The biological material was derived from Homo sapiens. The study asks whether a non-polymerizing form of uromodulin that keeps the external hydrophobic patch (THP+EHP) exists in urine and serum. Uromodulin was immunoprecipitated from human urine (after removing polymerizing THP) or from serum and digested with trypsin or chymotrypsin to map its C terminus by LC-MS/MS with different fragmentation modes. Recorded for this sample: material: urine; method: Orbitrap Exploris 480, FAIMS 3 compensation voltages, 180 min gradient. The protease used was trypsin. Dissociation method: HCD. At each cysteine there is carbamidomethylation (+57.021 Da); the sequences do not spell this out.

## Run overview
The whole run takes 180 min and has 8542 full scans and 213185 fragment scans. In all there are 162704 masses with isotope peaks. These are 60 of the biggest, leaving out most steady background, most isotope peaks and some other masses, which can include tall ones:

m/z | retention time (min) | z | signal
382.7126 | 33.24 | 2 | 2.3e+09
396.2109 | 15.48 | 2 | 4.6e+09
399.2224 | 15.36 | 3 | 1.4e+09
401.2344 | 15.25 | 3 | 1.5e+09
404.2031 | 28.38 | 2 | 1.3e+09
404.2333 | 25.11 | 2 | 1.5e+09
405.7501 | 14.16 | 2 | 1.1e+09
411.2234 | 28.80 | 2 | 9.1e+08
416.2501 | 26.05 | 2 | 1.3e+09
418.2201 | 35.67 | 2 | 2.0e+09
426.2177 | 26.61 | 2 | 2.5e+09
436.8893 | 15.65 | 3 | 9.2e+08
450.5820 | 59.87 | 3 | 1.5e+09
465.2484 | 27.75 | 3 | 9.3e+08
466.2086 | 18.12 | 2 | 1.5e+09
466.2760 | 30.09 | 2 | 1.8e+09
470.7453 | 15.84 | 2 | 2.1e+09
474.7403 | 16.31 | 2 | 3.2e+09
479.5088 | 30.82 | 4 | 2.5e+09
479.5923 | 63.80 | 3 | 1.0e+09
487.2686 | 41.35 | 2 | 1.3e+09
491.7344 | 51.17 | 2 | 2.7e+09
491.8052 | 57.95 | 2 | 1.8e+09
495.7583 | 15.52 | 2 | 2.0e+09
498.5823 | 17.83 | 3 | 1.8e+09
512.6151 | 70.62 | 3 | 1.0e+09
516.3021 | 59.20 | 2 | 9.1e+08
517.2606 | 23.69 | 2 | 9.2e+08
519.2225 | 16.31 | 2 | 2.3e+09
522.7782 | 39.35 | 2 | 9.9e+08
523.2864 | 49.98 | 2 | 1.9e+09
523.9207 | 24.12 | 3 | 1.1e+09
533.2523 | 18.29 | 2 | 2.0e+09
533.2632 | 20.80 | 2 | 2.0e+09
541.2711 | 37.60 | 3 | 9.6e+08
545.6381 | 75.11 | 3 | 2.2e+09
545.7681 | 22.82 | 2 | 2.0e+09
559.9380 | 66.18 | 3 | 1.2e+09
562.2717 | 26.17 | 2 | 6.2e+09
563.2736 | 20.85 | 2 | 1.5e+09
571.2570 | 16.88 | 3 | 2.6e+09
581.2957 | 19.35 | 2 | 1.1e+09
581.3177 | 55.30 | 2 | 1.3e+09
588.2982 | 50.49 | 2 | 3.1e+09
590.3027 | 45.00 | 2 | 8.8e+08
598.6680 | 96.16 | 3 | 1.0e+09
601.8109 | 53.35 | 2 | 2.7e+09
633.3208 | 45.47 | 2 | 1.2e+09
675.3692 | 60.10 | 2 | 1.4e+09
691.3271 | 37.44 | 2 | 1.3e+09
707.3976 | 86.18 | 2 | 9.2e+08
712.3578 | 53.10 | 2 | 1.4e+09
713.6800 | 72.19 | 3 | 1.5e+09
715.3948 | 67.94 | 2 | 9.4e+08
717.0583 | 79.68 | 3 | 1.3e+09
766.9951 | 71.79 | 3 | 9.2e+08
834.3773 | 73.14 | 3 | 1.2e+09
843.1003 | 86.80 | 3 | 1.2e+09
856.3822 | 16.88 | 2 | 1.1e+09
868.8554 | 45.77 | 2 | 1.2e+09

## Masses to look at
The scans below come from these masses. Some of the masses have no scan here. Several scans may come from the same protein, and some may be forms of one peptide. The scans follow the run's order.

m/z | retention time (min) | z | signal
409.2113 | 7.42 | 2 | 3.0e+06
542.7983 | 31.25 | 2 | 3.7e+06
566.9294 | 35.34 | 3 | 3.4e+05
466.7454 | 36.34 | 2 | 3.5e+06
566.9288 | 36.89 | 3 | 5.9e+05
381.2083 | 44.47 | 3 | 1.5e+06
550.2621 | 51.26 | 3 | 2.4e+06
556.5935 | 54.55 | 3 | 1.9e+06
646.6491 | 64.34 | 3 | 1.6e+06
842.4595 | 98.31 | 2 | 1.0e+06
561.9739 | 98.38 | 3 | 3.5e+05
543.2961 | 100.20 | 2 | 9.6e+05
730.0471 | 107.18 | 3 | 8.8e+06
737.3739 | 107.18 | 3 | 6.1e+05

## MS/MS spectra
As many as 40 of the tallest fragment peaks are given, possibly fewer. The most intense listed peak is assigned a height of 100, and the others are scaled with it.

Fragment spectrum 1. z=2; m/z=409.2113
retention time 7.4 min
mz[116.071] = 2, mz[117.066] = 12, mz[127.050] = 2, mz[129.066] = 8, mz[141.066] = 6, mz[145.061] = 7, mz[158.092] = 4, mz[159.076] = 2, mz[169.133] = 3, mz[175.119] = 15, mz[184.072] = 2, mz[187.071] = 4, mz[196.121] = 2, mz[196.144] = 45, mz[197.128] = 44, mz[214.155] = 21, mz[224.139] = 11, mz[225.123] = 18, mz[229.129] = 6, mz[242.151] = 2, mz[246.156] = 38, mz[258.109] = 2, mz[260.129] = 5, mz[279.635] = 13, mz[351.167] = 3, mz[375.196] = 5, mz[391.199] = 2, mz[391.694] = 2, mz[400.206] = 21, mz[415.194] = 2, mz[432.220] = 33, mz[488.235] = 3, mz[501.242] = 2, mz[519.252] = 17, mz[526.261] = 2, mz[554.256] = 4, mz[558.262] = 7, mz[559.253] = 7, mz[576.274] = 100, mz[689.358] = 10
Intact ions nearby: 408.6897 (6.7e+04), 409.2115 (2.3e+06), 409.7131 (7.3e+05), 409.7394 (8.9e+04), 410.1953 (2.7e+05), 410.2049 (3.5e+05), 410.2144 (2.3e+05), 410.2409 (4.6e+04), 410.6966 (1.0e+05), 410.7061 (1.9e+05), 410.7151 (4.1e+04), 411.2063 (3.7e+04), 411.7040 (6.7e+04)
Assigned peaks: 117.066 is internal GS-CO | 127.050 is internal GS-H2O | 145.061 is internal GS | 158.092 is y1-NH3 | 159.076 is internal GE-CO | 175.119 is y1 | 187.071 is internal GE | 214.155 is a2 | 224.139 is b2-H2O | 225.123 is b2-NH3 | 229.129 is y2-NH3 | 242.151 is b2 | 246.156 is y2 | 258.109 is internal GEA | 260.129 is y5^2 | 279.635 is y6-H2O^2 | 375.196 is y3 | 400.206 is precursor-H2O^2 | 415.194 is y4-NH3 | 432.220 is y4 | 501.242 is y5-H2O | 519.252 is y5 | 554.256 is b6-H2O | 558.262 is y6-H2O | 559.253 is y6-NH3 | 576.274 is y6 | 689.358 is y7
Match: QLGSGEAR
Match confidence: very high, 99%
Competing matches: none
From: Basement membrane-specific heparan sulfate proteoglycan core protein (HSPG2, P98160)

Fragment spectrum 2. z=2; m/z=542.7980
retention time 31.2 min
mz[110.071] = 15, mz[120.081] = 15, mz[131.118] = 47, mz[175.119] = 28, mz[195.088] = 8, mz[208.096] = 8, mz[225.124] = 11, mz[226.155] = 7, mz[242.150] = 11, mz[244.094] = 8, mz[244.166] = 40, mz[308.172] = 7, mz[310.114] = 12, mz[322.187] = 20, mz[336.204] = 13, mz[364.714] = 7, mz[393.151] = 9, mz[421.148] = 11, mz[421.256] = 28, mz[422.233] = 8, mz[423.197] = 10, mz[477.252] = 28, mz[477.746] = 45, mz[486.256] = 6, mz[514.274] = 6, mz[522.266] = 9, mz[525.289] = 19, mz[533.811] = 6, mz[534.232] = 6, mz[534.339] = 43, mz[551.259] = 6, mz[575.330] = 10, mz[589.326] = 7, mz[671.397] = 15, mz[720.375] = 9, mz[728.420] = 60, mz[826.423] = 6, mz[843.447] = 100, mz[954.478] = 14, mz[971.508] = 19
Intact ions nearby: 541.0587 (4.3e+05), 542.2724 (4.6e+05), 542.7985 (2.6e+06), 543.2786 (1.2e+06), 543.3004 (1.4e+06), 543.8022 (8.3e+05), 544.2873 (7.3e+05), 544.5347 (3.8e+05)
Assigned peaks: 110.071 is H immonium | 120.081 is F immonium | 175.119 is y1 | 195.088 is internal GH | 225.124 is b2-NH3 | 242.150 is b2 | 244.094 is internal QD | 308.172 is internal GHL | 310.114 is internal DGH | 322.187 is y2 | 336.204 is y5^2 | 364.714 is y6^2 | 421.256 is y3 | 423.197 is internal DGHL | 477.252 is y8-H2O^2 | 477.746 is y8-NH3^2 | 486.256 is y8^2 | 534.232 is b5-NH3 | 534.339 is y4 | 551.259 is b5 | 671.397 is y5 | 728.420 is y6 | 826.423 is y7-NH3 | 843.447 is y7 | 954.478 is y8-NH3 | 971.508 is y8
Match: LQDGHLVFR
Match confidence: very high, 99%
Competing matches: none
From: Basement membrane-specific heparan sulfate proteoglycan core protein (HSPG2, P98160)

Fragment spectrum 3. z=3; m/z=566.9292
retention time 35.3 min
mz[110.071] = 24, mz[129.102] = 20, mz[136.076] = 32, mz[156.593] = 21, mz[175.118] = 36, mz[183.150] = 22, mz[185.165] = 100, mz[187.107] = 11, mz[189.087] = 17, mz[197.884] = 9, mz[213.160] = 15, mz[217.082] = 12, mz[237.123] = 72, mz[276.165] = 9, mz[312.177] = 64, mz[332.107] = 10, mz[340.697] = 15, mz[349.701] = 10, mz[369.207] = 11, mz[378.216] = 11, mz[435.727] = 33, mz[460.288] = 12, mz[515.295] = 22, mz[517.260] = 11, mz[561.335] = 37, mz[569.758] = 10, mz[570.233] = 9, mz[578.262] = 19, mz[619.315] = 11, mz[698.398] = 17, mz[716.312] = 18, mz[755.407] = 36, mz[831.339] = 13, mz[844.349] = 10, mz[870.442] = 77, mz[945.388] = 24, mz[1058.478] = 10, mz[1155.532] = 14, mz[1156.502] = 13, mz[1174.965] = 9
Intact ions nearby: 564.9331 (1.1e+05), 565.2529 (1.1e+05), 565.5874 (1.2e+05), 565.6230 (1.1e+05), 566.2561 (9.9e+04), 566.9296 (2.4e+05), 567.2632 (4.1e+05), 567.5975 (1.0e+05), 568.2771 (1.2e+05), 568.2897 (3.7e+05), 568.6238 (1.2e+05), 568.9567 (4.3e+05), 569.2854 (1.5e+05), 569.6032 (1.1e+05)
Assigned peaks: 110.071 is H immonium | 156.593 is y2^2 | 175.118 is y1 | 185.165 is a2 | 213.160 is b2 | 312.177 is y2 | 332.107 is internal SED | 569.758 is y9-NH3^2 | 578.262 is y9^2 | 716.312 is y5 | 831.339 is y6 | 945.388 is y7 | 1058.478 is y8 | 1155.532 is y9
Match: LVSEDPINDGEW[Dioxidation]HR
Match confidence: high, 85%
Competing matches: anything else, very low, 15%
From: Basement membrane-specific heparan sulfate proteoglycan core protein (HSPG2, P98160)

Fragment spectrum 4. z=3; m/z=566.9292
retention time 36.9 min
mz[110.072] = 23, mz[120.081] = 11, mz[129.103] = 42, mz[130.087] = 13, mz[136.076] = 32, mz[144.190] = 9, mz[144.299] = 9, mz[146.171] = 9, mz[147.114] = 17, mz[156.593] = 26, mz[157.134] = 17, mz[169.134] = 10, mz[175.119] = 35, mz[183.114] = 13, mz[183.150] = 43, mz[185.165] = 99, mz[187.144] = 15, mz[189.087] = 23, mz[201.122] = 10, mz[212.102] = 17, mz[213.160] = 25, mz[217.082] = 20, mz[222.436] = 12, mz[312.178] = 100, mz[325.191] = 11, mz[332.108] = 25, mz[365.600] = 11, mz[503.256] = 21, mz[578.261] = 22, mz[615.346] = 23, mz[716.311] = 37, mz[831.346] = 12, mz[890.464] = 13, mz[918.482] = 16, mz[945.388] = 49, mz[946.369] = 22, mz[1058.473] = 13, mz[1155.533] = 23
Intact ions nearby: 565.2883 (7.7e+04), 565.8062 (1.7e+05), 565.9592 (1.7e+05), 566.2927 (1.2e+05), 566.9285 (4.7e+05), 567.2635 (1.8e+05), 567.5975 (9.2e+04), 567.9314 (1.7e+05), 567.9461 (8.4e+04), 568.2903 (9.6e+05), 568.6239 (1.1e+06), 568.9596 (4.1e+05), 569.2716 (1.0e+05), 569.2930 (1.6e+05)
The same precursor as scan 3, but 2 min later. Recurring here: scan 3's y2, y2^2, y5, y6, y7, y8, y9 and y9^2.
Assigned peaks: 110.072 is H immonium | 156.593 is y2^2 | 175.119 is y1 | 185.165 is a2 | 189.087 is internal SE-CO | 213.160 is b2 | 217.082 is internal SE | 312.178 is y2 | 332.108 is internal SED | 578.261 is y9^2 | 716.311 is y5 | 831.346 is y6 | 945.388 is y7 | 1058.473 is y8 | 1155.533 is y9
Match: LVSEDPINDGEW[Dioxidation]HR
Match confidence: high, 85%
Competing matches: anything else, very low, 15%
From: Basement membrane-specific heparan sulfate proteoglycan core protein (HSPG2, P98160)

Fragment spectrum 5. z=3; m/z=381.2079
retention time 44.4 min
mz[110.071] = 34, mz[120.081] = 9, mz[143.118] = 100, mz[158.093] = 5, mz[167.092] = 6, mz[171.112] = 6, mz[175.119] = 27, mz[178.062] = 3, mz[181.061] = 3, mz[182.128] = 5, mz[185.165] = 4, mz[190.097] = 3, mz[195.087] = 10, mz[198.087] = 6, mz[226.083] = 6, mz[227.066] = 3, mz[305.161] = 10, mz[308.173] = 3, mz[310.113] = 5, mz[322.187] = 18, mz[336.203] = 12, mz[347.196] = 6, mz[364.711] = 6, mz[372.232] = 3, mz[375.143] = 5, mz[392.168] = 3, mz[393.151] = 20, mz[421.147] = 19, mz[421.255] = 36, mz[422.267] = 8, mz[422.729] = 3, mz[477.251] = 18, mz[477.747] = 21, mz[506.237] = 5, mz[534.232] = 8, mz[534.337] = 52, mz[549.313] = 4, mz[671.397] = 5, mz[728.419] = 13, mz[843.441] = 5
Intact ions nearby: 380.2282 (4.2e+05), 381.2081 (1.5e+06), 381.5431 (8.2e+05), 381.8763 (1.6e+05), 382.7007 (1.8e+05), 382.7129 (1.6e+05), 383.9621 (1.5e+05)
Compared with scan 2, the neutral mass is about 57.02 Da heavier. Shared peaks include scan 2's y2, y3, y4, y5, y5^2, y6, y6^2 and y7.
Assigned peaks: 110.071 is H immonium | 120.081 is F immonium | 143.118 is a2 | 158.093 is y1-NH3 | 167.092 is internal GH-CO | 171.112 is b2 | 175.119 is y1 | 195.087 is internal GH | 305.161 is y2-NH3 | 308.173 is internal GHL | 310.113 is internal DGH | 322.187 is y2 | 336.203 is y5^2 | 364.711 is y6^2 | 421.255 is y3 | 477.251 is y8-H2O^2 | 477.747 is y8-NH3^2 | 534.337 is y4 | 671.397 is y5 | 728.419 is y6 | 843.441 is y7
Match: GLQDGHLVFR
Match confidence: very high, 99%
Competing matches: none
From: Basement membrane-specific heparan sulfate proteoglycan core protein (HSPG2, P98160)

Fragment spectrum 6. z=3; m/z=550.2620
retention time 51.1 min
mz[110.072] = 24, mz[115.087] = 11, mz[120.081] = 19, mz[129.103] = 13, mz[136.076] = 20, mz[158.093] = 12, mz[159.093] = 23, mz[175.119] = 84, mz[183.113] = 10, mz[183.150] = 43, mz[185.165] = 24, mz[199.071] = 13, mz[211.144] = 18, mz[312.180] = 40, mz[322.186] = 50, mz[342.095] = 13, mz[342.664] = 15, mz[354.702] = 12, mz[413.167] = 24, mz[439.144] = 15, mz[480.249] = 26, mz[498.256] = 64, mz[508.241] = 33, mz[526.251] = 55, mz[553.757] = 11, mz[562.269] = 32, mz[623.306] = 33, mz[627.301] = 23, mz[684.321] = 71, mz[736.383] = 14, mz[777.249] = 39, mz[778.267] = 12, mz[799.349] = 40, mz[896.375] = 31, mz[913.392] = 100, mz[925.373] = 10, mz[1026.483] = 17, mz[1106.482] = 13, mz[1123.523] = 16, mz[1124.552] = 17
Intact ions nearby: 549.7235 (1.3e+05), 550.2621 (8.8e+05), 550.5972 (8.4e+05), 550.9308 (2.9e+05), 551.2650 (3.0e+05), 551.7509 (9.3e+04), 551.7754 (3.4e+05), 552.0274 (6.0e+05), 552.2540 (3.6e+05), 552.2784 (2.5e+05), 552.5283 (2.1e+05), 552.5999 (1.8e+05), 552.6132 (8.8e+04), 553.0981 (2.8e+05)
Assigned peaks: 110.072 is H immonium | 158.093 is y1-NH3 | 159.093 is W immonium | 175.119 is y1 | 183.150 is internal PI-CO | 185.165 is a2 | 199.071 is internal S[Dehydrated]E | 211.144 is internal PI | 312.180 is y2 | 342.664 is y5^2 | 413.167 is internal VS[Dehydrated]ED | 480.249 is y3-H2O | 498.256 is y3 | 508.241 is b5-H2O | 526.251 is b5 | 553.757 is y9-NH3^2 | 562.269 is y9^2 | 623.306 is b6 | 627.301 is y4 | 684.321 is y5 | 736.383 is b7 | 799.349 is y6 | 896.375 is y7-NH3 | 913.392 is y7 | 1026.483 is y8 | 1123.523 is y9
Match: LVS[Dehydrated]EDPINDGEWHR
Match confidence: very low, 35%
Competing matches: LVSED[Dehydrated]PINDGEWHR, very low, 30%; LVSE[Dehydrated]DPINDGEWHR, very low, 25%
Localization is not certain.
From: Basement membrane-specific heparan sulfate proteoglycan core protein (HSPG2, P98160)

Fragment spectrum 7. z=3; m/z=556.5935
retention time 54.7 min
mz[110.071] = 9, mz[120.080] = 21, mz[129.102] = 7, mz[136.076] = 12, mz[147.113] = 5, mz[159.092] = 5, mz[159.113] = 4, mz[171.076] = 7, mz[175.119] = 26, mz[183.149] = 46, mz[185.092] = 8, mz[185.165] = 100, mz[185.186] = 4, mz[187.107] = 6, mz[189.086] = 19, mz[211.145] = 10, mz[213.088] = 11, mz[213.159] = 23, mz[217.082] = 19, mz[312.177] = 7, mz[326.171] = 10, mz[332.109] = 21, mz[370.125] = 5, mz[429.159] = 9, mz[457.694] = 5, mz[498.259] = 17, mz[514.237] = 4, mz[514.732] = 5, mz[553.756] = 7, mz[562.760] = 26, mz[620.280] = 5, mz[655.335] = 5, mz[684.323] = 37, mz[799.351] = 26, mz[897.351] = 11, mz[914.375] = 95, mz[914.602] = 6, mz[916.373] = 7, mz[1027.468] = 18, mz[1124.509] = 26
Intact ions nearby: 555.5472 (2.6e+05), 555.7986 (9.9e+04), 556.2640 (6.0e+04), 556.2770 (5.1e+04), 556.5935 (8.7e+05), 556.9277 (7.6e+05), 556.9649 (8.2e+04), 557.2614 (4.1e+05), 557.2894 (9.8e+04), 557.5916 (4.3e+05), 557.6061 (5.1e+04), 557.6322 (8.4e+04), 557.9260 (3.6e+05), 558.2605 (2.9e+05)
Against scan 3, the neutral mass is about 31.01 Da lighter. Recurring here: that scan's b2, y1 and y2. Moved by the same mass, divided by the ion's charge: scan 3's y7 to 914.375, y8 to 1027.468, y9 to 1124.509, y9^2 to 562.760.
Assigned peaks: 110.071 is H immonium | 159.092 is W immonium | 159.113 is internal VS-CO | 175.119 is y1 | 183.149 is internal PI-CO | 185.092 is internal DP-CO | 185.165 is a2 | 187.107 is internal VS | 189.086 is internal SE-CO | 211.145 is internal PI | 213.088 is internal DP | 213.159 is b2 | 217.082 is internal SE | 312.177 is y2 | 326.171 is internal DPI | 332.109 is internal SED | 457.694 is y7^2 | 498.259 is y3 | 514.237 is y8^2 | 553.756 is y9-H2O^2 | 562.760 is y9^2 | 620.280 is y10^2 | 684.323 is y5 | 799.351 is y6 | 897.351 is y7-NH3 | 914.375 is y7 | 1027.468 is y8 | 1124.509 is y9
Match: LVSEDPIN[Deamidated]DGEWHR
Match confidence: very high, 99%
Competing matches: none
From: Basement membrane-specific heparan sulfate proteoglycan core protein (HSPG2, P98160)

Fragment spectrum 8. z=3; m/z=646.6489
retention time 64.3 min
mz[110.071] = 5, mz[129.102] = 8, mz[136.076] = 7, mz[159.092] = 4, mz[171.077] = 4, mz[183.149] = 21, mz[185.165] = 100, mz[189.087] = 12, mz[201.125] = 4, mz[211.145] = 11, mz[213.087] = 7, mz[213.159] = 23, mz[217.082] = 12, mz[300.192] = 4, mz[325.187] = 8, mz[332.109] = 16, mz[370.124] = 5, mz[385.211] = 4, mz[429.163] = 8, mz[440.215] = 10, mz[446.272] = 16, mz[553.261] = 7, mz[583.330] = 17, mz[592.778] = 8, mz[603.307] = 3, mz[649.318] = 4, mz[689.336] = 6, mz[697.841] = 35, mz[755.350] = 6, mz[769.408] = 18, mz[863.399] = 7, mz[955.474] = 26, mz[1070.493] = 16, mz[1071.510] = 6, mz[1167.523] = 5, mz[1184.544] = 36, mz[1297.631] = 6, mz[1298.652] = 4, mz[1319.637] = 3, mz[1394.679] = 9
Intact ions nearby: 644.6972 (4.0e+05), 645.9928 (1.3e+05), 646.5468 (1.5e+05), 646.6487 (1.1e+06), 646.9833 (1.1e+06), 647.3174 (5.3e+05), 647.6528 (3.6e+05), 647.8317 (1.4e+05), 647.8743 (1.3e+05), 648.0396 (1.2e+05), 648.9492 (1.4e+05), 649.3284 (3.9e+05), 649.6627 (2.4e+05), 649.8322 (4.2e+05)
Compared with scan 3, the neutral mass is about 239.16 Da heavier. Recurring here: scan 3's b2. Shifted by that mass: that scan's y5 to 955.474 (y8 here), y6 to 1070.493 (y9 here), y7 to 1184.544 (y10 here), y8 to 1297.631 (y11 here), y9 to 1394.679 (y12 here).
Assigned peaks: 110.071 is H immonium | 159.092 is W immonium | 183.149 is internal PI-CO | 185.165 is a2 | 189.087 is internal SE-CO | 201.125 is internal VT | 211.145 is internal PI | 213.087 is internal DP | 213.159 is b2 | 217.082 is internal SE | 300.192 is b3 | 325.187 is internal PIN | 332.109 is internal SED | 385.211 is y6^2 | 429.163 is internal SEDP | 440.215 is internal DPIN | 446.272 is y4 | 583.330 is y5 | 592.778 is y10^2 | 649.318 is y11^2 | 689.336 is y12-NH3^2 | 697.841 is y12^2 | 755.350 is y13^2 | 769.408 is y6 | 863.399 is y15^2 | 955.474 is y8 | 1070.493 is y9 | 1167.523 is y10-NH3 | 1184.544 is y10 | 1297.631 is y11 | 1394.679 is y12
Match: LVSEDPINDGEWHRVTA
Match confidence: very high, 99%
Competing matches: none
From: Basement membrane-specific heparan sulfate proteoglycan core protein (HSPG2, P98160)

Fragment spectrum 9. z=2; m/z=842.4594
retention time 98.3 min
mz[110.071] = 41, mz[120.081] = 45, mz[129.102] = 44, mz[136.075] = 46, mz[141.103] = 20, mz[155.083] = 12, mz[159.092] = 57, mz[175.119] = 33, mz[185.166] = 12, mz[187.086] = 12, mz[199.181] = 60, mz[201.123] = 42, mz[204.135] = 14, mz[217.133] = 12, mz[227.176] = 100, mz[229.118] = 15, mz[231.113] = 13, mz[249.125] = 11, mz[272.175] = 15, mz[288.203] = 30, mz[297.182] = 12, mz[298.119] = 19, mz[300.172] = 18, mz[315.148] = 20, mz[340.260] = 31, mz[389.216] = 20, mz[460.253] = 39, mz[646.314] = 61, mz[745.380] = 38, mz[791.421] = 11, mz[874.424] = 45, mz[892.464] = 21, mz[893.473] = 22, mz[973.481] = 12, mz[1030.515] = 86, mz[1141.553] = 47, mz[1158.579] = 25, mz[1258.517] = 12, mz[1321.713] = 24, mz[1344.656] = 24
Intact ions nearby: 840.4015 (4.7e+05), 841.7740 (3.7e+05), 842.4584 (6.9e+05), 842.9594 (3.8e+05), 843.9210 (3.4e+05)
Assigned peaks: 129.102 is y1-H2O | 159.092 is W immonium | 199.181 is a2 | 201.123 is internal VE-CO | 204.135 is y2 | 227.176 is b2 | 229.118 is internal VE | 272.175 is internal LW-CO | 300.172 is internal LW | 315.148 is internal WQ | 340.260 is b3 | 389.216 is y4 | 460.253 is y5 | 646.314 is y7 | 745.380 is y8 | 874.424 is y9 | 973.481 is y10 | 1030.515 is y11 | 1141.553 is y12-NH3 | 1158.579 is y12 | 1344.656 is y13
Match: LLLWQGVEVGEAGQGK
Match confidence: very high, 99%
Competing matches: none
From: Basement membrane-specific heparan sulfate proteoglycan core protein (HSPG2, P98160)

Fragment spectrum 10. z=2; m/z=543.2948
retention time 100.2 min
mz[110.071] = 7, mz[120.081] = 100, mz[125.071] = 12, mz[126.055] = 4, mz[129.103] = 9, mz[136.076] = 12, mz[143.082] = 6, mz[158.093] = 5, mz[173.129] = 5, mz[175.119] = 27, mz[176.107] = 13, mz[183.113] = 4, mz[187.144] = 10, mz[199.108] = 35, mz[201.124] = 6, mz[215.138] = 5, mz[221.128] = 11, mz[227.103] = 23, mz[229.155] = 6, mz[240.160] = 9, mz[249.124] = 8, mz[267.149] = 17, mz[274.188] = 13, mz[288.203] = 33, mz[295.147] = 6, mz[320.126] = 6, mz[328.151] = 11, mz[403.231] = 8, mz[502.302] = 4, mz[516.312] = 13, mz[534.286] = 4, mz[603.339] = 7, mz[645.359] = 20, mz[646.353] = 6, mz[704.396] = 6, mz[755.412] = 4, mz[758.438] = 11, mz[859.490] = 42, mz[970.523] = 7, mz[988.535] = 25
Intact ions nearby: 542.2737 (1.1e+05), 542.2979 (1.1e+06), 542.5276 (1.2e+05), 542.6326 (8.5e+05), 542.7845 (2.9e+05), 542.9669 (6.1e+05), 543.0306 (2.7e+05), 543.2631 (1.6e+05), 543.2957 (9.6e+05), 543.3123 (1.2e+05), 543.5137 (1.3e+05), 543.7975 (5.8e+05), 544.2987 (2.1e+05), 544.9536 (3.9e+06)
Assigned peaks: 158.093 is y1-NH3 | 175.119 is y1 | 187.144 is internal TI-CO | 199.108 is a2 | 215.138 is internal TI | 227.103 is b2 | 274.188 is y2 | 328.151 is b3 | 403.231 is y3 | 516.312 is y4 | 534.286 is precursor-H2O^2 | 645.359 is y5 | 758.438 is y6 | 859.490 is y7 | 970.523 is y8-H2O | 988.535 is y8
Match: PETIELEVR
Match confidence: very high, 99%
Competing matches: none
From: Basement membrane-specific heparan sulfate proteoglycan core protein (HSPG2, P98160)

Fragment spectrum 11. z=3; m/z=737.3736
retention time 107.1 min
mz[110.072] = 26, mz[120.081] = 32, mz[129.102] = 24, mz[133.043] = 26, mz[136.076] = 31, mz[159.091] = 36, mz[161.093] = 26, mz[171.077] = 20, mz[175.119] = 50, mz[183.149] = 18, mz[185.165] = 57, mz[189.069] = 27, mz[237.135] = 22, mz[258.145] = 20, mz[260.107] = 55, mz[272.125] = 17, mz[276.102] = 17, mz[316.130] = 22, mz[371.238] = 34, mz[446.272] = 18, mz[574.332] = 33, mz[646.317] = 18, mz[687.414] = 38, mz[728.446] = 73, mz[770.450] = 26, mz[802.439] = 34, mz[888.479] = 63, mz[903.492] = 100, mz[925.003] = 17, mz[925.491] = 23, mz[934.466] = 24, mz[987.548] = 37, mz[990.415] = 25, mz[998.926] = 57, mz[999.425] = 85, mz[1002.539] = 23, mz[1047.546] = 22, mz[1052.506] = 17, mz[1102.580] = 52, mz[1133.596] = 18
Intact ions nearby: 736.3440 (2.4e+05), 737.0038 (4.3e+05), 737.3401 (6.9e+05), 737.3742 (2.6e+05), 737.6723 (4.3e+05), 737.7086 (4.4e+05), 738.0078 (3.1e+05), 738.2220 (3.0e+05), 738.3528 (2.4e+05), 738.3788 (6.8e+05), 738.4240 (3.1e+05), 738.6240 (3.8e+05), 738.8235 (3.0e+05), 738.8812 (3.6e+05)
Assigned peaks: 129.102 is y1-H2O | 159.091 is W immonium | 161.093 is a2 | 171.077 is b2-H2O | 272.125 is b3-H2O | 646.317 is y7 | 925.491 is y18^2 | 1052.506 is y11
Match: TSTASGLLLWQGVEVGEAGQGK + a sodium ion in place of a proton (+21.982 Da) (site open)
Match confidence: low, 40%
Competing matches: anything else, low, 60%
From: Basement membrane-specific heparan sulfate proteoglycan core protein (HSPG2, P98160), if the peptide is right

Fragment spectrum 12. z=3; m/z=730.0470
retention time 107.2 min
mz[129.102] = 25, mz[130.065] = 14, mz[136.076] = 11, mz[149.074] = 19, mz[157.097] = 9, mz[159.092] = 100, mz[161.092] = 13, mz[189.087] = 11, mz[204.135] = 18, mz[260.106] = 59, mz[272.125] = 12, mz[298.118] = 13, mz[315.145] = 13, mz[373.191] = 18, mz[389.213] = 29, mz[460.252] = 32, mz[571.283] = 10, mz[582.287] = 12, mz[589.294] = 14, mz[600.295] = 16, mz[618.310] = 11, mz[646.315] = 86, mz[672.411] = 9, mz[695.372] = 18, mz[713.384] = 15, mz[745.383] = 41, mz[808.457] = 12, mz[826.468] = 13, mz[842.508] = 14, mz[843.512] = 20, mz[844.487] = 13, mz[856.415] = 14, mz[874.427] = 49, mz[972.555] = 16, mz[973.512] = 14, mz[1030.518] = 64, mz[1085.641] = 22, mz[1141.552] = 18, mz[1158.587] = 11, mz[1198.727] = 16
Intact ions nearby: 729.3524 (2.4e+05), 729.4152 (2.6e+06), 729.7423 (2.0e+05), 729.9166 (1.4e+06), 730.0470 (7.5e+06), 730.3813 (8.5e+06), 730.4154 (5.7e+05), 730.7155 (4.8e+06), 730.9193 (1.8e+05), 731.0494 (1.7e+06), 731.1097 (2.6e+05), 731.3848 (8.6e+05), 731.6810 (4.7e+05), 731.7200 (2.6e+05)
Compared with scan 9, this peptide measures about 504.21 Da heavier. Recurring here: scan 9's y2, y4, y5, y7, y8, y9, y11 and y12. Moved by the same mass: that scan's b3 to 844.487 (b9 here).
Assigned peaks: 129.102 is y1-H2O | 157.097 is internal GV | 159.092 is W immonium | 161.092 is a2 | 189.087 is b2 | 204.135 is y2 | 272.125 is b3-H2O | 315.145 is y7-NH3^2 | 373.191 is y8^2 | 389.213 is y4 | 460.252 is y5 | 571.283 is y6-H2O | 589.294 is y6 | 600.295 is b7-H2O | 618.310 is b7 | 646.315 is y7 | 713.384 is b8-H2O | 745.383 is y8 | 826.468 is b9-H2O | 844.487 is b9 | 856.415 is y9-H2O | 874.427 is y9 | 1030.518 is y11 | 1141.552 is y12-NH3 | 1158.587 is y12
Match: TSTASGLLLWQGVEVGEAGQGK
Match confidence: very high, 99%
Competing matches: none
From: Basement membrane-specific heparan sulfate proteoglycan core protein (HSPG2, P98160)

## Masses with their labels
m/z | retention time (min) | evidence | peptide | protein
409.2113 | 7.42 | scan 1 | QLGSGEAR | HSPG2
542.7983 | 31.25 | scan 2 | LQDGHLVFR | HSPG2
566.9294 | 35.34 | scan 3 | LVSEDPINDGEW[Dioxidation]HR | HSPG2
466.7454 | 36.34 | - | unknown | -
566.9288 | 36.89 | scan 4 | LVSEDPINDGEW[Dioxidation]HR | HSPG2
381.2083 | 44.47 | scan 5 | GLQDGHLVFR | HSPG2
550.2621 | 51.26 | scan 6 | LVS[Dehydrated]EDPINDGEWHR (site uncertain) | HSPG2
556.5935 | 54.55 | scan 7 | LVSEDPIN[Deamidated]DGEWHR | HSPG2
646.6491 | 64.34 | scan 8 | LVSEDPINDGEWHRVTA | HSPG2
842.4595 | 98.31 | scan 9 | LLLWQGVEVGEAGQGK | HSPG2
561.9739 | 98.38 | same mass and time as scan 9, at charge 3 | LLLWQGVEVGEAGQGK | HSPG2
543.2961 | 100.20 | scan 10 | PETIELEVR | HSPG2
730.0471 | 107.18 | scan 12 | TSTASGLLLWQGVEVGEAGQGK | HSPG2
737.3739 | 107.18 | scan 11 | TSTASGLLLWQGVEVGEAGQGK and a sodium ion in place of a proton (+21.982 Da), position not fixed by the fragments (only a guess) | HSPG2, if the peptide is right

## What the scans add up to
- Scans 1, 2, 3, 4, 5, 6, 7, 8, 9, 10 and 12: 8 peptides of Basement membrane-specific heparan sulfate proteoglycan core protein (HSPG2, P98160). These scans cover residues 4227-4257, 4263-4272 and 4274-4298 of its 4391 residues. Scan 11 may belong here too.